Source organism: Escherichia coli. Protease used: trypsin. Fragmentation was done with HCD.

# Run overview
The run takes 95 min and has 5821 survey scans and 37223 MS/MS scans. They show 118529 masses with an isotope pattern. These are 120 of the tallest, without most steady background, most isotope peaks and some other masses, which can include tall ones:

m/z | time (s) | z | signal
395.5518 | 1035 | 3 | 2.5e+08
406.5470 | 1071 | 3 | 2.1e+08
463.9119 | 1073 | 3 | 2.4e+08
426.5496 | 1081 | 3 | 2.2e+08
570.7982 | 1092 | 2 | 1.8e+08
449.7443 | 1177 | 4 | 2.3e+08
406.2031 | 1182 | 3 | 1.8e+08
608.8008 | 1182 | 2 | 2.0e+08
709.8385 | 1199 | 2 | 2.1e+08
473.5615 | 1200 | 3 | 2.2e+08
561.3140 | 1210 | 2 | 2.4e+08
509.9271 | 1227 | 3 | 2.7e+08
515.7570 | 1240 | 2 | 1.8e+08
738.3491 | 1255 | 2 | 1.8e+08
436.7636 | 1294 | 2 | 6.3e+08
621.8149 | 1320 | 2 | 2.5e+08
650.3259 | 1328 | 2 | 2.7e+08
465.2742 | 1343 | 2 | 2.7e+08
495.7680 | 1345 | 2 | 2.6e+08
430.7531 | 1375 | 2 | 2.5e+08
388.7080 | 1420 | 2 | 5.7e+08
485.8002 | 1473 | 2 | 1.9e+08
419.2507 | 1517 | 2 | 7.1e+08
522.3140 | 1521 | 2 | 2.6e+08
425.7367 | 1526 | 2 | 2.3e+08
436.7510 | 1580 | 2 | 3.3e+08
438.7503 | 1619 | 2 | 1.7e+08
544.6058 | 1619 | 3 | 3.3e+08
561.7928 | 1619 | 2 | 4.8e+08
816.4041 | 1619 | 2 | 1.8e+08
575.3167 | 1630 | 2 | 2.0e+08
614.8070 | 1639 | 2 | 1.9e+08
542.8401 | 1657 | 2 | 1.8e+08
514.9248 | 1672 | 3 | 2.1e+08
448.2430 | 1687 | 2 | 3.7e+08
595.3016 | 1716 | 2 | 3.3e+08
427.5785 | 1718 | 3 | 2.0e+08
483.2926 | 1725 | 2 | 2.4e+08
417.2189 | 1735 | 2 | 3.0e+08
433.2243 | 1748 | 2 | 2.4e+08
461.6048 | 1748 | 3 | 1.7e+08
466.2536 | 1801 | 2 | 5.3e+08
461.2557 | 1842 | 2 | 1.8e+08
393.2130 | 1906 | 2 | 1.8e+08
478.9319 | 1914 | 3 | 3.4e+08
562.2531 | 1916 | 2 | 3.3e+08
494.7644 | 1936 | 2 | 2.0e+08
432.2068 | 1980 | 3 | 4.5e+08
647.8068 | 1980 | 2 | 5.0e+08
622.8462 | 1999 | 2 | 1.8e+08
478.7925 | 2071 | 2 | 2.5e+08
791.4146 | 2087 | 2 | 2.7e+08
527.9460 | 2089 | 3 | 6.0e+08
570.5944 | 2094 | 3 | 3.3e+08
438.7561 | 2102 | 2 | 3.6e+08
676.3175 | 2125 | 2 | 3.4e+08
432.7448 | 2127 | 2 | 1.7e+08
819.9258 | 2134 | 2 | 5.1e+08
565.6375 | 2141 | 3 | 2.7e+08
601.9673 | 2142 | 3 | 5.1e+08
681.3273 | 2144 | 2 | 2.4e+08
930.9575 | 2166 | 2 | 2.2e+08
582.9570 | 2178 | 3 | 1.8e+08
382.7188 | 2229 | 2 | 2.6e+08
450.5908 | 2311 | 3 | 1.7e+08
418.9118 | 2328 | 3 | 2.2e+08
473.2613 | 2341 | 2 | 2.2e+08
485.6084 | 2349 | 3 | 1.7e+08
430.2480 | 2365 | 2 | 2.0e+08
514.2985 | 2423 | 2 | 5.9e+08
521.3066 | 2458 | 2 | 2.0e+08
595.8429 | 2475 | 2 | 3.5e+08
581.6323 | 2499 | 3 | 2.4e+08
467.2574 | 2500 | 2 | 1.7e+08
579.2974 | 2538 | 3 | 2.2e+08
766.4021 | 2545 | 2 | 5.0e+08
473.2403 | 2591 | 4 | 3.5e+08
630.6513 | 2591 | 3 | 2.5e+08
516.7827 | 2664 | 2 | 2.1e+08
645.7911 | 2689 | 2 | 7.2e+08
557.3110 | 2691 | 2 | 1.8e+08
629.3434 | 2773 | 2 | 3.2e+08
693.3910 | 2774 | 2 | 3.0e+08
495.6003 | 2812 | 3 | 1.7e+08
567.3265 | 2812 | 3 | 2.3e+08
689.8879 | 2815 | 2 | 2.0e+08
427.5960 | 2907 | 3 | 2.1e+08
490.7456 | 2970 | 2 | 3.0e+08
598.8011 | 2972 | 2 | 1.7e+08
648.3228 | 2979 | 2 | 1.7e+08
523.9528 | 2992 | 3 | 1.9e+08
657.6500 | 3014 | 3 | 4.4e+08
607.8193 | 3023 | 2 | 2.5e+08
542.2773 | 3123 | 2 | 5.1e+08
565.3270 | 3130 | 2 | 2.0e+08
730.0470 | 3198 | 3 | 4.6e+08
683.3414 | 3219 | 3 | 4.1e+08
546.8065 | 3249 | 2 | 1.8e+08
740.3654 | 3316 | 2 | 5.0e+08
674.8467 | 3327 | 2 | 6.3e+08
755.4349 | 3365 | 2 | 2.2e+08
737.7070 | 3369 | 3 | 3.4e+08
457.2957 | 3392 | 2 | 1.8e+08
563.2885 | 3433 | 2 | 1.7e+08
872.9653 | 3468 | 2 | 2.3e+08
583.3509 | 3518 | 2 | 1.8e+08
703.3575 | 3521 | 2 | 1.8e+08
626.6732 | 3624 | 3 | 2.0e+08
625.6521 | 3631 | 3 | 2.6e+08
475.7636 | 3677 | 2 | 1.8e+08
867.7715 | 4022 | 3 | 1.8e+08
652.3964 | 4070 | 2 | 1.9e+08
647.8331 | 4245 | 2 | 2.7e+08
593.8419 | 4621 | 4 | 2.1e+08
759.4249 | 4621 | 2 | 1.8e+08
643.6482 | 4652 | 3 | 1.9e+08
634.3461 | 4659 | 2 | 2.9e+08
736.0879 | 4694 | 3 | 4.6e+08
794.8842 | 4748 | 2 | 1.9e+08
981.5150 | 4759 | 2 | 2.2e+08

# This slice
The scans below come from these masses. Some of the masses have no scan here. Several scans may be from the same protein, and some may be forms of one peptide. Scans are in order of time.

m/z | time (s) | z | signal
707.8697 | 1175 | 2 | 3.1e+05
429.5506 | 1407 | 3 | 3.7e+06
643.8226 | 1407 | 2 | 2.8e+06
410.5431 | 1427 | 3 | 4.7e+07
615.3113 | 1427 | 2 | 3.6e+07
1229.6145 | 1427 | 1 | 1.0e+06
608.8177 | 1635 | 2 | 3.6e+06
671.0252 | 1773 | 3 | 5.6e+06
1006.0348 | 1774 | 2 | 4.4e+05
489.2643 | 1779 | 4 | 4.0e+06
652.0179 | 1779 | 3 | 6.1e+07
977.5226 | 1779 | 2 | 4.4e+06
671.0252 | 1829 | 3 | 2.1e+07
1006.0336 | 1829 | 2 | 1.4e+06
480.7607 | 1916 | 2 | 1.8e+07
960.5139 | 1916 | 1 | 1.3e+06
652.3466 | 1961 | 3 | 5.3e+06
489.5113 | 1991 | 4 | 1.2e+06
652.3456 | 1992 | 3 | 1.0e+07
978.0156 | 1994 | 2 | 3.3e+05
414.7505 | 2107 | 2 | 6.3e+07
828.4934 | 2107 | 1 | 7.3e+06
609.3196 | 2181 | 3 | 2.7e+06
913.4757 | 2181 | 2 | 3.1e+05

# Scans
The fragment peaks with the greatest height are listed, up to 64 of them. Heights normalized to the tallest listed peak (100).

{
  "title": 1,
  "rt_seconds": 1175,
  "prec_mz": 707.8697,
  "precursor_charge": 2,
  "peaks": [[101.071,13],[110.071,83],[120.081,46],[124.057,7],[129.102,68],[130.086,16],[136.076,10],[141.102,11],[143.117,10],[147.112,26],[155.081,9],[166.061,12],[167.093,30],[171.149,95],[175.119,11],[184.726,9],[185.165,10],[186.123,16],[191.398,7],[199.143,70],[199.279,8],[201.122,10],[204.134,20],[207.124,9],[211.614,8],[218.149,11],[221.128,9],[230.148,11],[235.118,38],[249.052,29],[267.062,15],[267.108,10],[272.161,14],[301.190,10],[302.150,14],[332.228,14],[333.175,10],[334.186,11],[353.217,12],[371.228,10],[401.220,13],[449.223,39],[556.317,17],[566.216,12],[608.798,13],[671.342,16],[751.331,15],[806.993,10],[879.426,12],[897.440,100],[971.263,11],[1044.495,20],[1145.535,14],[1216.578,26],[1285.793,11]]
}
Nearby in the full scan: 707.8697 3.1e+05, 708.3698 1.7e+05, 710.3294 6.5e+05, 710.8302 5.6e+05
Matches:
1. VVATFPEDSHK(cam)K (confidence 0.65)
2. VVATFPEDSH(cam)KK (confidence 0.05)
3. other (confidence 0.30)
These differ only in where the modification sits.
Peaks accounted for (top candidate):
mz,ion
110.071,immonium H
120.081,immonium F
129.102,y1-H2O
130.086,y1-NH3
147.112,y1
171.149,a2
199.143,b2
272.161,int. VAT
332.228,y2
353.217,b4-H2O
371.228,b4
449.223,y7++
556.317,y4
566.216,int. PEDSH
608.798,y10++
671.342,y5
751.331,int. PEDSHK(cam)
879.426,y7-H2O
897.440,y7
1044.495,y8
1216.578,y10

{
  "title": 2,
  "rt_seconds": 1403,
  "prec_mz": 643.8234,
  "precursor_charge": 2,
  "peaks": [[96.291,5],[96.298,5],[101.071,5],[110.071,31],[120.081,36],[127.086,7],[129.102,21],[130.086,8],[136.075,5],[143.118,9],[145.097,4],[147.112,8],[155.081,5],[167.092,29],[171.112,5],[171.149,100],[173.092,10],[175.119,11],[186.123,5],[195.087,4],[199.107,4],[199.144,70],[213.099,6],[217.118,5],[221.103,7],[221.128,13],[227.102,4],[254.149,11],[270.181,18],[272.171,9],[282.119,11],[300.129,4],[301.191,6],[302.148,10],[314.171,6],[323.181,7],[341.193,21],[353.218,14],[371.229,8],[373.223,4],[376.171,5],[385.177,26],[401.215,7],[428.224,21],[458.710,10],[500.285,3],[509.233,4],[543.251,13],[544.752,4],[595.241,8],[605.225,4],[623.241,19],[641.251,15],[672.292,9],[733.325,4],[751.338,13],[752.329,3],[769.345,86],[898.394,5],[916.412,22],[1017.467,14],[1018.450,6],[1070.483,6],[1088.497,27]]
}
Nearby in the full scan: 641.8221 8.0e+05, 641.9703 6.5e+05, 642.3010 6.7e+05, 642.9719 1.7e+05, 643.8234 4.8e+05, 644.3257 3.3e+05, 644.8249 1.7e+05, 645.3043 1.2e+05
Matches:
1. VVATFPEDSH(cam)K (confidence 0.90)
Peaks accounted for:
mz,ion
110.071,immonium H
120.081,immonium F
129.102,y1-H2O
130.086,y1-NH3
143.118,int. VA-CO
145.097,int. AT-CO
147.112,y1
155.081,int. AT-H2O
171.112,int. VA
171.149,a2
173.092,int. AT
199.107,int. PE-CO
199.144,b2
227.102,int. PE
270.181,b3
282.119,int. SH(cam)
323.181,y2-H2O
341.193,y2
353.218,b4-H2O
371.229,b4
376.171,y6-H2O++
385.177,y6++
428.224,y3
458.710,y7++
500.285,b5-H2O
509.233,y8++
543.251,y4
544.752,y9++
623.241,int. PEDSH(cam)
672.292,y5
751.338,y6-H2O
769.345,y6
916.412,y7
1017.467,y8
1070.483,y9-H2O
1088.497,y9

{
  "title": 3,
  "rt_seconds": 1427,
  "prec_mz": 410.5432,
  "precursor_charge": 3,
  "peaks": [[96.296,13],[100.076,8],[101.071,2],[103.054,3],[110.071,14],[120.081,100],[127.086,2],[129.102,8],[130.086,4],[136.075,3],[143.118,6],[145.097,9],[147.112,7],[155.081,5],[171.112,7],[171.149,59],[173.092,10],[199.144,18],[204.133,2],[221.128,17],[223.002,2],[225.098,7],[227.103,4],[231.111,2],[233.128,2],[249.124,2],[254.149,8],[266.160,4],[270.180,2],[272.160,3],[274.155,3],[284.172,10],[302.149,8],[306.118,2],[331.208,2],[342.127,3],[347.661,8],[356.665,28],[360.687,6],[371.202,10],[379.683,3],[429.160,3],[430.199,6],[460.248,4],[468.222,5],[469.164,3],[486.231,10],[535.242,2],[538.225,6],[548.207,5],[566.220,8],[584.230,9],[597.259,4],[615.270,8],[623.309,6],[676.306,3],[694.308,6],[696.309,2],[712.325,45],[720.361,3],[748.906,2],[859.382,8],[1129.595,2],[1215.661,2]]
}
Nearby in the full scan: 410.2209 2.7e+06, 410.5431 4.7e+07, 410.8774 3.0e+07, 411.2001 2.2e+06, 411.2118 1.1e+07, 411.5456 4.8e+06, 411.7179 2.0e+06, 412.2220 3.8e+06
Compared with scan 2, this peptide measures about 57.02 Da lighter. Shared peaks include that scan's b2, b3 and y1. Shifted by that mass: that scan's y2 to 284.172, y3 to 371.202, y4 to 486.231, y5 to 615.270, y6 to 712.325.
Matches:
1. VVATFPEDSHK (confidence 0.99)
Peaks accounted for:
mz,ion
110.071,immonium H
120.081,immonium F
129.102,y1-H2O
130.086,y1-NH3
143.118,int. VA-CO
145.097,int. AT-CO
147.112,y1
155.081,int. AT-H2O
171.112,int. VA
171.149,a2
173.092,int. AT
199.144,b2
221.128,int. TF-CO
225.098,int. SH
227.103,int. PE
231.111,int. TF-H2O
249.124,int. TF
254.149,int. VAT-H2O
266.160,y2-H2O
270.180,b3
272.160,int. VAT
284.172,y2
342.127,int. PED
347.661,y6-H2O++
356.665,y6++
371.202,y3
429.160,int. PEDS
430.199,y7++
468.222,y4-H2O
469.164,int. EDSH
486.231,y4
566.220,int. PEDSH
597.259,y5-H2O
615.270,y5
694.308,y6-H2O
712.325,y6

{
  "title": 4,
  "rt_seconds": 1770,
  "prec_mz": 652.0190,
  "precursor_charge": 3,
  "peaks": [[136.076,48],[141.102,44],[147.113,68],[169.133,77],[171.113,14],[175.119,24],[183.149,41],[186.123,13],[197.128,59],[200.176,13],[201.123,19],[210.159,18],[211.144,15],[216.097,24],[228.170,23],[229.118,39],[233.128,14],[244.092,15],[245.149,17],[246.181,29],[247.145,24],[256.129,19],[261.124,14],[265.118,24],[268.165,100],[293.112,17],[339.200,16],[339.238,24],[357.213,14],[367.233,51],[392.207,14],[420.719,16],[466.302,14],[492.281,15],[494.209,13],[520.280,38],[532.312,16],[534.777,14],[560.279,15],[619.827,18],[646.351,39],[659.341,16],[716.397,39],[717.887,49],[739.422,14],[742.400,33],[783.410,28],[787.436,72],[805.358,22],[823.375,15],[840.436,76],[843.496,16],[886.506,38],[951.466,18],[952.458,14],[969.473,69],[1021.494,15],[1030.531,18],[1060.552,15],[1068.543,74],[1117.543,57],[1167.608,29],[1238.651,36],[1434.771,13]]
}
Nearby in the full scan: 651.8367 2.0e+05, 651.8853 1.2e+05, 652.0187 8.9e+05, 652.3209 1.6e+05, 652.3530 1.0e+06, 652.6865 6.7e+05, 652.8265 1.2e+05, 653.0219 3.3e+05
Matches:
1. KVEYPVAVVEGHNNATVK (confidence 0.99)
Peaks accounted for:
mz,ion
136.076,immonium Y
147.113,y1
169.133,int. PV-CO
171.113,int. VA
197.128,int. PV
200.176,a2
201.123,y4-NH3++
210.159,b2-H2O
211.144,b2-NH3
228.170,b2
229.118,int. VE
233.128,int. YP-CO
246.181,y2
261.124,int. YP
265.118,int. EY-CO
268.165,int. PVA
293.112,int. EY
339.200,b3-H2O
357.213,b3
367.233,int. PVAV
392.207,y7++
420.719,y8++
466.302,int. PVAVV
492.281,a4
520.280,b4
532.312,y5
534.777,y10++
619.827,y12++
646.351,y6
716.397,b6
717.887,y14++
783.410,y7
787.436,b7
840.436,y8
886.506,b8
951.466,y9-H2O
969.473,y9
1068.543,y10
1167.608,y11
1238.651,y12
1434.771,y14

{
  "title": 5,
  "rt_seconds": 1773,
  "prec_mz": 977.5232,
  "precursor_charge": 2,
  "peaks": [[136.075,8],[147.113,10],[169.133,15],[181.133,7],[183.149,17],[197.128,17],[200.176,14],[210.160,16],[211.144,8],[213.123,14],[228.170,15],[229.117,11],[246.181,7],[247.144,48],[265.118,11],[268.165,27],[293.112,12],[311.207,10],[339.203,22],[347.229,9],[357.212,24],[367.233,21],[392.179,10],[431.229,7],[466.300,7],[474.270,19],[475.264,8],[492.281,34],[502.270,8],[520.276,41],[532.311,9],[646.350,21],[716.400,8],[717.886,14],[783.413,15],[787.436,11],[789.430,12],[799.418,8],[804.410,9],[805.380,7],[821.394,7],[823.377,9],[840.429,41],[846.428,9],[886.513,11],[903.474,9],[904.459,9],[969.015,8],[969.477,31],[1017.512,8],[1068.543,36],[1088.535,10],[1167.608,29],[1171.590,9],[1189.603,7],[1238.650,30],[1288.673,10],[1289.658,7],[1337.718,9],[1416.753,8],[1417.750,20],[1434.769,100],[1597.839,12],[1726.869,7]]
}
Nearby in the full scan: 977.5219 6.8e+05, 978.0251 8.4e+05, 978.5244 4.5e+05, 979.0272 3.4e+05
Same neutral mass as scan 4, at another charge and at about the same time. The peaks in common include that scan's y7, y8, y9, y10, y11, y12, y14 and y14++.
Matches:
1. KVEYPVAVVEGHNNATVK (confidence 0.99)
Peaks accounted for:
mz,ion
136.075,immonium Y
147.113,y1
169.133,int. PV-CO
197.128,int. PV
200.176,a2
210.160,b2-H2O
211.144,b2-NH3
228.170,b2
229.117,int. VE
246.181,y2
265.118,int. EY-CO
268.165,int. PVA
293.112,int. EY
339.203,b3-H2O
347.229,y3
357.212,b3
367.233,int. PVAV
392.179,int. VEY
431.229,int. YPVA
466.300,int. PVAVV
492.281,a4
502.270,b4-H2O
520.276,b4
532.311,y5
646.350,y6
716.400,b6
717.886,y14++
783.413,y7
787.436,b7
799.418,y15++
804.410,b15++
840.429,y8
846.428,b16-NH3++
886.513,b8
904.459,b17++
969.015,parent-NH3++
969.477,y9
1068.543,y10
1167.608,y11
1238.650,y12
1337.718,y13
1416.753,y14-H2O
1417.750,y14-NH3
1434.769,y14
1597.839,y15
1726.869,y16

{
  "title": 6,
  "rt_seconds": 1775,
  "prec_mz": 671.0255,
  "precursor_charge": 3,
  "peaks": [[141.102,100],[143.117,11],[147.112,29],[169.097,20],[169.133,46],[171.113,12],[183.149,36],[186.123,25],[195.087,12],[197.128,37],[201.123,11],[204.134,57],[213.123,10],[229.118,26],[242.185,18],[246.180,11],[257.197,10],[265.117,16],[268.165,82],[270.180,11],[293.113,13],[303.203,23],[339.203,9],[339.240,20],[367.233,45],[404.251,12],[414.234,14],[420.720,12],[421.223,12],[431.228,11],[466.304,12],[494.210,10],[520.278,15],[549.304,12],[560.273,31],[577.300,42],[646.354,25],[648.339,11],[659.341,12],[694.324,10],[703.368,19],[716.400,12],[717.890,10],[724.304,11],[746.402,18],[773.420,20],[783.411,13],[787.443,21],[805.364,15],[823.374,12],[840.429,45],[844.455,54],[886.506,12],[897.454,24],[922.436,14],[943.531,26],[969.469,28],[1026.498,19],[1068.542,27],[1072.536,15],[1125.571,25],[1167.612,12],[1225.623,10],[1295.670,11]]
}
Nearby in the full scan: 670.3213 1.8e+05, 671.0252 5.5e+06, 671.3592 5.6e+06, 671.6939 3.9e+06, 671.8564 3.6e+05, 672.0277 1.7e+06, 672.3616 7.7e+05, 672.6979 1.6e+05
Against scan 4, the neutral mass is about 57.02 Da heavier. The peaks in common include that scan's y6, y7, y8, y8++, y9, y10, y11 and y14++. Moved by the same mass: scan 4's b3 to 414.234, b4 to 577.300, b6 to 773.420, b7 to 844.455, b8 to 943.531.
Matches:
1. (cam)-KVEYPVAVVEGHNNATVK (confidence 0.65)
2. K(cam)VEYPVAVVEGHNNATVK (confidence 0.10)
3. other (confidence 0.25)
These differ only in where the modification sits.
Peaks accounted for (top candidate):
mz,ion
147.112,y1
186.123,b1
201.123,y4-NH3++
246.180,y2
257.197,a2
268.165,b2-NH3
270.180,int. VAV
367.233,int. PVAV
414.234,b3
420.720,y8++
421.223,y8++ 13C
431.228,int. YPVA
466.304,int. PVAVV
549.304,a4
560.273,b4-NH3
577.300,b4
646.354,y6
717.890,y14++
773.420,b6
783.411,y7
840.429,y8
844.455,b7
943.531,b8
969.469,y9
1068.542,y10
1167.612,y11

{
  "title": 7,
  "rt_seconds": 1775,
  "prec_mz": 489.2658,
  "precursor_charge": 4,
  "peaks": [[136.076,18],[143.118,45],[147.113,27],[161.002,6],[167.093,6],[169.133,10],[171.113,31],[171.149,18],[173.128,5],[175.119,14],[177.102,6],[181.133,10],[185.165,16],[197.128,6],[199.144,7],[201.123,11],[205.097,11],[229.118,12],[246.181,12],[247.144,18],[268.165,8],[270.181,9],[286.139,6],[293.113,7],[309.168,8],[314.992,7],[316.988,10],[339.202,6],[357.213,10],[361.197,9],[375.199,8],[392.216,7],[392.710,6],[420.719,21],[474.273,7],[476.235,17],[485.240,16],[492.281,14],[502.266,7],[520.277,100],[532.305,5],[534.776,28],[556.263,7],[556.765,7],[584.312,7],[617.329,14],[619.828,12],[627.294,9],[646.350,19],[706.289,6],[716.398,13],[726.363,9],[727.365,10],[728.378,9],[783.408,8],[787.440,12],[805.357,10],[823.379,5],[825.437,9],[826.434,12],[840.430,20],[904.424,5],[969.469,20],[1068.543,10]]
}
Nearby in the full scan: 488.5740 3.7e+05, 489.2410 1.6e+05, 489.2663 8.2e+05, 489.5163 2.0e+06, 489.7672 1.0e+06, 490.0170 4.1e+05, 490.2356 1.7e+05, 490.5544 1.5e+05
The same neutral mass as scan 4, at another charge and at about the same time. The peaks in common include scan 4's y6, y7, y8, y8++, y9, y10, y10++ and y12++.
Matches:
1. KVEYPVAVVEGHNNATVK (confidence 0.99)
Peaks accounted for:
mz,ion
136.076,immonium Y
143.118,int. VA-CO
147.113,y1
169.133,int. PV-CO
171.113,int. VA
171.149,int. VV-CO
197.128,int. PV
199.144,int. VV
201.123,y4-NH3++
229.118,int. VE
246.181,y2
268.165,int. PVA
270.181,int. VAV
286.139,int. VEG
293.113,int. EY
309.168,b5++
339.202,b3-H2O
357.213,b3
420.719,y8++
476.235,y9-H2O++
485.240,y9++
492.281,a4
502.266,b4-H2O
520.277,b4
532.305,y5
534.776,y10++
584.312,y11++
617.329,b5
619.828,y12++
646.350,y6
716.398,b6
783.408,y7
787.440,b7
840.430,y8
969.469,y9
1068.543,y10

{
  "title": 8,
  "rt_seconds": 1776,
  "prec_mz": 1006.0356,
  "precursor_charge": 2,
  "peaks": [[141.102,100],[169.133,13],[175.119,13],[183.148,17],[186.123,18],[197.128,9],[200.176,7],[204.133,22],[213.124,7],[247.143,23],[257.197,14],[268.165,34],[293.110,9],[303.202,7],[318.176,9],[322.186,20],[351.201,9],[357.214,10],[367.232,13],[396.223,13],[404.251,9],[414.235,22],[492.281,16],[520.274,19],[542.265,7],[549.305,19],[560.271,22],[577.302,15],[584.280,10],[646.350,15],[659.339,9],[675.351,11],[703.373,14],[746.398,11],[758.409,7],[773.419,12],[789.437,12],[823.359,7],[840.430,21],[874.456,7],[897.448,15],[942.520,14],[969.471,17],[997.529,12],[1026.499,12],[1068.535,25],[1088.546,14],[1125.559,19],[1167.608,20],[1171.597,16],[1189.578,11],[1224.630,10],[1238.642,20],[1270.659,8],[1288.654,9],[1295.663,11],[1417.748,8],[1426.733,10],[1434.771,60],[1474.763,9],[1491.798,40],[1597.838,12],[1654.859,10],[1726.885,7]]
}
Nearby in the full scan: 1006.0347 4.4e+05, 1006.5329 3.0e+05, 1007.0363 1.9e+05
Matches: unassigned

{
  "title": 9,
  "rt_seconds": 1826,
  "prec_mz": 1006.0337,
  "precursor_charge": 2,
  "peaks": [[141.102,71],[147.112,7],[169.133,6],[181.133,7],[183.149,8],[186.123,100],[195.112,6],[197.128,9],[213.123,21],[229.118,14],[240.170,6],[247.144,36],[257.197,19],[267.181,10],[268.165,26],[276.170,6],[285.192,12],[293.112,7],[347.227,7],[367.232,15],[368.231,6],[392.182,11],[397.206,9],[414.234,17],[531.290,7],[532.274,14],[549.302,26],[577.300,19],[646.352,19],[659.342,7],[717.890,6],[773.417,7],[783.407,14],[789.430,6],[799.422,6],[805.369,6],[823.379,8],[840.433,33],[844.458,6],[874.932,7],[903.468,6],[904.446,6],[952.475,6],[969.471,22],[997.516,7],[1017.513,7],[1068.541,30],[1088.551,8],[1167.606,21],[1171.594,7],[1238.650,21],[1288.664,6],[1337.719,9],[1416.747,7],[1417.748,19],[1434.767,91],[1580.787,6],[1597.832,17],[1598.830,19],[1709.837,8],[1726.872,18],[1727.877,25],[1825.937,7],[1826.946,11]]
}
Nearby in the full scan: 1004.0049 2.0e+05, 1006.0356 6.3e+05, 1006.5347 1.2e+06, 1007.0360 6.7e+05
Compared with scan 4, the neutral mass is about 57.02 Da heavier. Recurring here: scan 4's y7, y8, y9, y10, y11, y12, y14 and y14++. Moved by the same mass: that scan's b2 to 285.192, b3 to 414.234, b4 to 577.300, b6 to 773.417, b7 to 844.458.
Matches:
1. (cam)-KVEYPVAVVEGHNNATVK (confidence 0.90)
Peaks accounted for:
mz,ion
147.112,y1
169.133,int. PV-CO
186.123,b1
197.128,int. PV
229.118,int. VE
257.197,a2
267.181,b2-H2O
268.165,b2-NH3
285.192,b2
293.112,int. EY
347.227,y3
367.232,int. PVAV
392.182,int. VEY
397.206,b3-NH3
414.234,b3
549.302,a4
577.300,b4
646.352,y6
717.890,y14++
773.417,b6
783.407,y7
799.422,y15++
840.433,y8
844.458,b7
874.932,b16-NH3++
969.471,y9
997.516,parent-NH3++
1068.541,y10
1167.606,y11
1238.650,y12
1337.719,y13
1416.747,y14-H2O
1417.748,y14-NH3
1434.767,y14
1580.787,y15-NH3
1597.832,y15
1598.830,y15 13C
1709.837,y16-NH3
1726.872,y16
1727.877,y16 13C
1825.937,y17
1826.946,y17 13C

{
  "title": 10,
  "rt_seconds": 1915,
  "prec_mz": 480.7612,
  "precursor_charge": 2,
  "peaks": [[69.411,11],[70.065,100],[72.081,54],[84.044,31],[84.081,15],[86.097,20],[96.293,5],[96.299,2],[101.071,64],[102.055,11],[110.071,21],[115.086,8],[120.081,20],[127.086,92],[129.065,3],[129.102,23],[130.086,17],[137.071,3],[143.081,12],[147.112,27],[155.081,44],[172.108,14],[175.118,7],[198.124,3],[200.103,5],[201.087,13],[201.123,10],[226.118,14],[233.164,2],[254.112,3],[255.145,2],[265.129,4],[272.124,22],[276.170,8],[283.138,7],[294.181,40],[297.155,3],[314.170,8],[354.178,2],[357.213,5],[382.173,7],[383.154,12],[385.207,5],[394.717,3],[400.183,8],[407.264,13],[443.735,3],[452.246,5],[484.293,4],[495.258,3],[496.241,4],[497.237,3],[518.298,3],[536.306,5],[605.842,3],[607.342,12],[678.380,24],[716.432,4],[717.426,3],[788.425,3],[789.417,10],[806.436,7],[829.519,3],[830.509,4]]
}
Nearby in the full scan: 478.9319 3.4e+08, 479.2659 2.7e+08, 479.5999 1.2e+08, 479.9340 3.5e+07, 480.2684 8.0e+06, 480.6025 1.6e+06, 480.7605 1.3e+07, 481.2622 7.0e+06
Matches:
1. GPQAAEIFK (confidence 0.99)
Peaks accounted for:
mz,ion
70.065,immonium P
84.044,immonium E-H2O
84.081,immonium K-NH3
86.097,immonium L/I
101.071,immonium Q
102.055,immonium E
115.086,int. AA-CO
120.081,immonium F
127.086,a2
129.102,y1-H2O
130.086,y1-NH3
137.071,b2-H2O
143.081,int. AA
147.112,y1
155.081,b2
172.108,int. QA-CO
198.124,int. PQ-CO
200.103,int. QA
201.087,int. AE
226.118,int. PQ
254.112,int. AAE-H2O
255.145,a3
265.129,b3-H2O
272.124,int. AAE
276.170,y2-H2O
283.138,b3
294.181,y2
297.155,int. PQA
314.170,int. AEI
354.178,b4
385.207,int. AAEI
394.717,y7-H2O++
400.183,int. QAAE
407.264,y3
443.735,y8-NH3++
452.246,y8++
497.237,int. PQAAE
518.298,y4-H2O
536.306,y4
607.342,y5
678.380,y6
788.425,y7-H2O
789.417,y7-NH3
806.436,y7

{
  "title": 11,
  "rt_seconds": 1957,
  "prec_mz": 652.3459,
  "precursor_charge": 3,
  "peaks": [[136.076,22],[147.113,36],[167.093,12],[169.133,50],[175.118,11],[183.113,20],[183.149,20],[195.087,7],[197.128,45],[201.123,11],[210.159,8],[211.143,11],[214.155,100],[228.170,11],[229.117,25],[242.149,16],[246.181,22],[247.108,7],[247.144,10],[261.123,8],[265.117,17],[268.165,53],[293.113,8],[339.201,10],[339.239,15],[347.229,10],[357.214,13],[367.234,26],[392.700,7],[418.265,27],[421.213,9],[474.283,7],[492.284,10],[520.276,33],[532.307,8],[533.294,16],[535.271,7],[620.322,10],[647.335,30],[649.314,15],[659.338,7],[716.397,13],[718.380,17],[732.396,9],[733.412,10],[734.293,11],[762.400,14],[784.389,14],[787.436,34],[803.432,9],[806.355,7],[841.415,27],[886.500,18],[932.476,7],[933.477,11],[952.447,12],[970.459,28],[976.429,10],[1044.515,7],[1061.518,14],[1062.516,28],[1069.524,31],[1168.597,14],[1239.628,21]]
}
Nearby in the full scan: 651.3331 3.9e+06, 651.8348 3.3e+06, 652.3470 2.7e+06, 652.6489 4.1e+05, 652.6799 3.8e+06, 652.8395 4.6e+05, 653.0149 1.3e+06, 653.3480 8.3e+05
Compared with scan 4, this peptide measures about 0.98 Da heavier. Shared peaks include that scan's b2, b3, b4, b6, b7, b8, y1 and y2. Moved by the same mass, divided by the ion's charge: scan 4's y5 to 533.294, y6 to 647.335, y7 to 784.389, y7++ to 392.700, y8 to 841.415.
Matches:
1. KVEYPVAVVEGHNN(deam)ATVK (confidence 0.55)
2. KVEYPVAVVEGHN(deam)NATVK (confidence 0.45)
These differ only in where the modification sits.
Peaks accounted for (top candidate):
mz,ion
136.076,immonium Y
147.113,y1
167.093,int. GH-CO
169.133,int. PV-CO
195.087,int. GH
197.128,int. PV
201.123,y4-NH3++
210.159,b2-H2O
211.143,b2-NH3
228.170,b2
229.117,int. VE
246.181,y2
261.123,int. YP
265.117,int. EY-CO
268.165,int. PVA
293.113,int. EY
339.201,b3-H2O
347.229,y3
357.214,b3
367.234,int. PVAV
392.700,y7++
418.265,y4
421.213,y8++
492.284,a4
520.276,b4
533.294,y5
535.271,y10++
620.322,y12++
647.335,y6
716.397,b6
718.380,y14++
784.389,y7
787.436,b7
841.415,y8
886.500,b8
952.447,y9-H2O
970.459,y9
1069.524,y10
1168.597,y11
1239.628,y12

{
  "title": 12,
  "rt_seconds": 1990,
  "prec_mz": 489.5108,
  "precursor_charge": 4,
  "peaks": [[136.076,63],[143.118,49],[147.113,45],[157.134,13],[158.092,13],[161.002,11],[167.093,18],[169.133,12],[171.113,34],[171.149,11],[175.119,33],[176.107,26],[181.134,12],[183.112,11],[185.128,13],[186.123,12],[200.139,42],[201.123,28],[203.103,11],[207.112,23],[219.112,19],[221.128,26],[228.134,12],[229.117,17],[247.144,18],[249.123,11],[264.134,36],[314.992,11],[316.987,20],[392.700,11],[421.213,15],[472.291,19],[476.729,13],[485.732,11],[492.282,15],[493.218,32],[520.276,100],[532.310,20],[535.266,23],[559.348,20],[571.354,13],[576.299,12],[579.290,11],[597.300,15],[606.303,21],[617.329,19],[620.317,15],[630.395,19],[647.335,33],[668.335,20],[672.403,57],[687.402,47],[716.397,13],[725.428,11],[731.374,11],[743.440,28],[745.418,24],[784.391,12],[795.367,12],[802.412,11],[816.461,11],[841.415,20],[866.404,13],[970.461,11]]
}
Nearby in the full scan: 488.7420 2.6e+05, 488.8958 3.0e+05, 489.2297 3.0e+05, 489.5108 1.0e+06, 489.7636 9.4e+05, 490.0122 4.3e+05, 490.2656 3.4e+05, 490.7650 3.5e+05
Compared with scan 4, this peptide measures about 0.98 Da heavier. The peaks in common include that scan's b4, b6, y1 and y5. Moved by the same mass, divided by the ion's charge: that scan's y6 to 647.335, y7 to 784.391, y7++ to 392.700, y8 to 841.415, y8++ to 421.213.
Matches:
1. KVEYPVAVVEGHN(deam)NATVK (confidence 0.95)
Peaks accounted for:
mz,ion
136.076,immonium Y
147.113,y1
201.123,y4-NH3++
392.700,y7++
421.213,y8++
476.729,y9-H2O++
485.732,y9++
492.282,a4
520.276,b4
532.310,y5
535.266,y10++
617.329,b5
620.317,y12++
647.335,y6
716.397,b6
784.391,y7
841.415,y8
970.461,y9

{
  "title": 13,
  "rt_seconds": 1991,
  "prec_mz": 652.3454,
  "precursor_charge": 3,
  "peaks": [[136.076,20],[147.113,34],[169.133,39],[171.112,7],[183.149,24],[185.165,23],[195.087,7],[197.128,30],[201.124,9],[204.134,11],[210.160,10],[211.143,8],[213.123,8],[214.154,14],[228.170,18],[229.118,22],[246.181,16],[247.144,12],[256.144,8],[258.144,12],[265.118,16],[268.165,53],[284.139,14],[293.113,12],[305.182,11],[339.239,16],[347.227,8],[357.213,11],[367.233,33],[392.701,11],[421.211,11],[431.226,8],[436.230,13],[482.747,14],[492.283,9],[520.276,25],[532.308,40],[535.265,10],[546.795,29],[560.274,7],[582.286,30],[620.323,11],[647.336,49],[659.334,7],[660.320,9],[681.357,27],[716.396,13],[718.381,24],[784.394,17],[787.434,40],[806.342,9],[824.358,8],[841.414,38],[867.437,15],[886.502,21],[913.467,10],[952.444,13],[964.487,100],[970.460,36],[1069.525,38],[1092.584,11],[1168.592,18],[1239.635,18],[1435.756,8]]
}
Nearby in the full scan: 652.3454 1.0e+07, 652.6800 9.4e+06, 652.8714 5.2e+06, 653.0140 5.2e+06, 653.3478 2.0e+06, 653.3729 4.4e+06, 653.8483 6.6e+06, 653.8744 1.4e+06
The same neutral mass as scan 12, at another charge and at about the same time. Recurring here: that scan's y6, y7, y7++, y8, y8++, y9, y10++ and y12++.
Matches:
1. KVEYPVAVVEGHN(deam)NATVK (confidence 0.95)
Peaks accounted for:
mz,ion
136.076,immonium Y
147.113,y1
169.133,int. PV-CO
171.112,int. VA
195.087,int. GH
197.128,int. PV
201.124,y4-NH3++
210.160,b2-H2O
211.143,b2-NH3
228.170,b2
229.118,int. VE
246.181,y2
258.144,y5-NH3++
265.118,int. EY-CO
268.165,int. PVA
293.113,int. EY
347.227,y3
357.213,b3
367.233,int. PVAV
392.701,y7++
421.211,y8++
431.226,int. YPVA
492.283,a4
520.276,b4
532.308,y5
535.265,y10++
620.323,y12++
647.336,y6
716.396,b6
718.381,y14++
784.394,y7
787.434,b7
841.414,y8
886.502,b8
952.444,y9-H2O
970.460,y9
1069.525,y10
1168.592,y11
1239.635,y12
1435.756,y14

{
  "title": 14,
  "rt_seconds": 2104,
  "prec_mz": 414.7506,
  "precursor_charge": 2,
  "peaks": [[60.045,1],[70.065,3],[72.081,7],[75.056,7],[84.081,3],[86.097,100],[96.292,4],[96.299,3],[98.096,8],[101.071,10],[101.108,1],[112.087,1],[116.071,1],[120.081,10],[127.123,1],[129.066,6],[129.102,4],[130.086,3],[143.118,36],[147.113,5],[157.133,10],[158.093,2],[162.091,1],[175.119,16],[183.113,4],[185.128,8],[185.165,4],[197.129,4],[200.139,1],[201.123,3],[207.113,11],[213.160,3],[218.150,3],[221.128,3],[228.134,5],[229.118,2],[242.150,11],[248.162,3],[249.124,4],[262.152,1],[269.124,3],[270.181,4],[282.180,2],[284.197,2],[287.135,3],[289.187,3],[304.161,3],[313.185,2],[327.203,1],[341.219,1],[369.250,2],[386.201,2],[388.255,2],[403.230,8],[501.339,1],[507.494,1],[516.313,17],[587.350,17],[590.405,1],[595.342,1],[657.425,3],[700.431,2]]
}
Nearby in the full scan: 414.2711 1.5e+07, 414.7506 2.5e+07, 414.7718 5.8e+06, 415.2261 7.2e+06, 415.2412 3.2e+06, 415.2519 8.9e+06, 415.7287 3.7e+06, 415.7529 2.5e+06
Matches:
1. GALALVER (confidence 0.99)
Peaks accounted for:
mz,ion
72.081,immonium V
86.097,immonium L/I
101.071,a2
112.087,immonium R-NH3
129.066,b2
157.133,int. AL-CO
158.093,y1-NH3
175.119,y1
185.128,int. AL
185.165,int. LV-CO
201.123,int. VE-CO
213.160,int. LV
229.118,int. VE
242.150,b3
284.197,int. ALV
287.135,y2-NH3
304.161,y2
313.185,b4
369.250,int. ALAL
386.201,y3-NH3
403.230,y3
516.313,y4
587.350,y5
700.431,y6

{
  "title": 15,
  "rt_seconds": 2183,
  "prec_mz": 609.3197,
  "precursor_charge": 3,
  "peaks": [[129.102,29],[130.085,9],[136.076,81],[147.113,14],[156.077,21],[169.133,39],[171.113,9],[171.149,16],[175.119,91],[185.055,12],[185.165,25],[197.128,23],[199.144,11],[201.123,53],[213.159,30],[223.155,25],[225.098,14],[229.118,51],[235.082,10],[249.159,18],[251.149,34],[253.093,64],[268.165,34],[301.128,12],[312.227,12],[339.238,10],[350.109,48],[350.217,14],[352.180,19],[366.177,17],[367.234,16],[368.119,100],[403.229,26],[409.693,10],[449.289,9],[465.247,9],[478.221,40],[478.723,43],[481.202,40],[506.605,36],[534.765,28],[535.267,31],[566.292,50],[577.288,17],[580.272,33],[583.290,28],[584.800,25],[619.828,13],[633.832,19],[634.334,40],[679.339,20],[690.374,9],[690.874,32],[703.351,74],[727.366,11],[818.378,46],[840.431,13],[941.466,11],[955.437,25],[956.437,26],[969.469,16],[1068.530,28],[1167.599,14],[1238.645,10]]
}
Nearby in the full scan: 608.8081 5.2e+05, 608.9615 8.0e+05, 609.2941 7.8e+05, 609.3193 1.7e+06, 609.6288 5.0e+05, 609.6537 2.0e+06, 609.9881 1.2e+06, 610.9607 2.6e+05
Relative to scan 5, the neutral mass is about 128.09 Da lighter. Recurring here: scan 5's y1, y8, y9, y10, y11 and y12. Moved by the same mass: scan 5's b3 to 229.118 (b2 here).
Matches:
1. VEYPVAVVEGHNNATVK (confidence 0.90)
Peaks accounted for:
mz,ion
129.102,y1-H2O
130.085,y1-NH3
136.076,immonium Y
147.113,y1
201.123,a2
229.118,b2
534.765,y10++
535.267,y10++ 13C
619.828,y12++
840.431,y8
969.469,y9
1068.530,y10
1167.599,y11
1238.645,y12

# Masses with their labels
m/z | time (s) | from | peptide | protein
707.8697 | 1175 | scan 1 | VVATFPEDSHK(cam)K (uncertain) | modA, if the peptide is right
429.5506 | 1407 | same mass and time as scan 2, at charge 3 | VVATFPEDSH(cam)K | modA
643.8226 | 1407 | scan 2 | VVATFPEDSH(cam)K | modA
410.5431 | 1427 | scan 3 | VVATFPEDSHK | modA
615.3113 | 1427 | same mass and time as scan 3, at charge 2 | VVATFPEDSHK | modA
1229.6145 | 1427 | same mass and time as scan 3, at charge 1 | VVATFPEDSHK | modA
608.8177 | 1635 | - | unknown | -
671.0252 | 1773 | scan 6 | (cam)-KVEYPVAVVEGHNNATVK (uncertain) | modA, if the peptide is right
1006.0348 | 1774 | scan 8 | unknown | -
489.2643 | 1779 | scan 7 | KVEYPVAVVEGHNNATVK | modA
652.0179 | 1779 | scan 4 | KVEYPVAVVEGHNNATVK | modA
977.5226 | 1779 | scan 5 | KVEYPVAVVEGHNNATVK | modA
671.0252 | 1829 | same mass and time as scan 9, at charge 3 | (cam)-KVEYPVAVVEGHNNATVK | modA
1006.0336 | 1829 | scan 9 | (cam)-KVEYPVAVVEGHNNATVK | modA
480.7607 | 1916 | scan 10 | GPQAAEIFK | modA
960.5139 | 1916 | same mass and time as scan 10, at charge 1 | GPQAAEIFK | modA
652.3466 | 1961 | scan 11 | KVEYPVAVVEGHNN(deam)ATVK (site uncertain) | modA
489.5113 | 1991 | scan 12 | KVEYPVAVVEGHN(deam)NATVK | modA
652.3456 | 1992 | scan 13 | KVEYPVAVVEGHN(deam)NATVK | modA
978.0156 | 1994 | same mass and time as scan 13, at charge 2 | KVEYPVAVVEGHN(deam)NATVK | modA
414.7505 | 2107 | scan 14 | GALALVER | modA
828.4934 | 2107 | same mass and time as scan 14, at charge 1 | GALALVER | modA
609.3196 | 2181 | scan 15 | VEYPVAVVEGHNNATVK | modA
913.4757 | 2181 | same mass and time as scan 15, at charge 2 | VEYPVAVVEGHNNATVK | modA

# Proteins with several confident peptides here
- Scans 2, 3, 4, 5, 7, 9, 10, 11, 12, 13, 14 and 15: 5 peptides of Molybdate-binding protein ModA (modA, P37329). These scans cover residues 178-185, 206-234 and 242-250 of its 257 residues. Scans 1 and 6 may belong here too.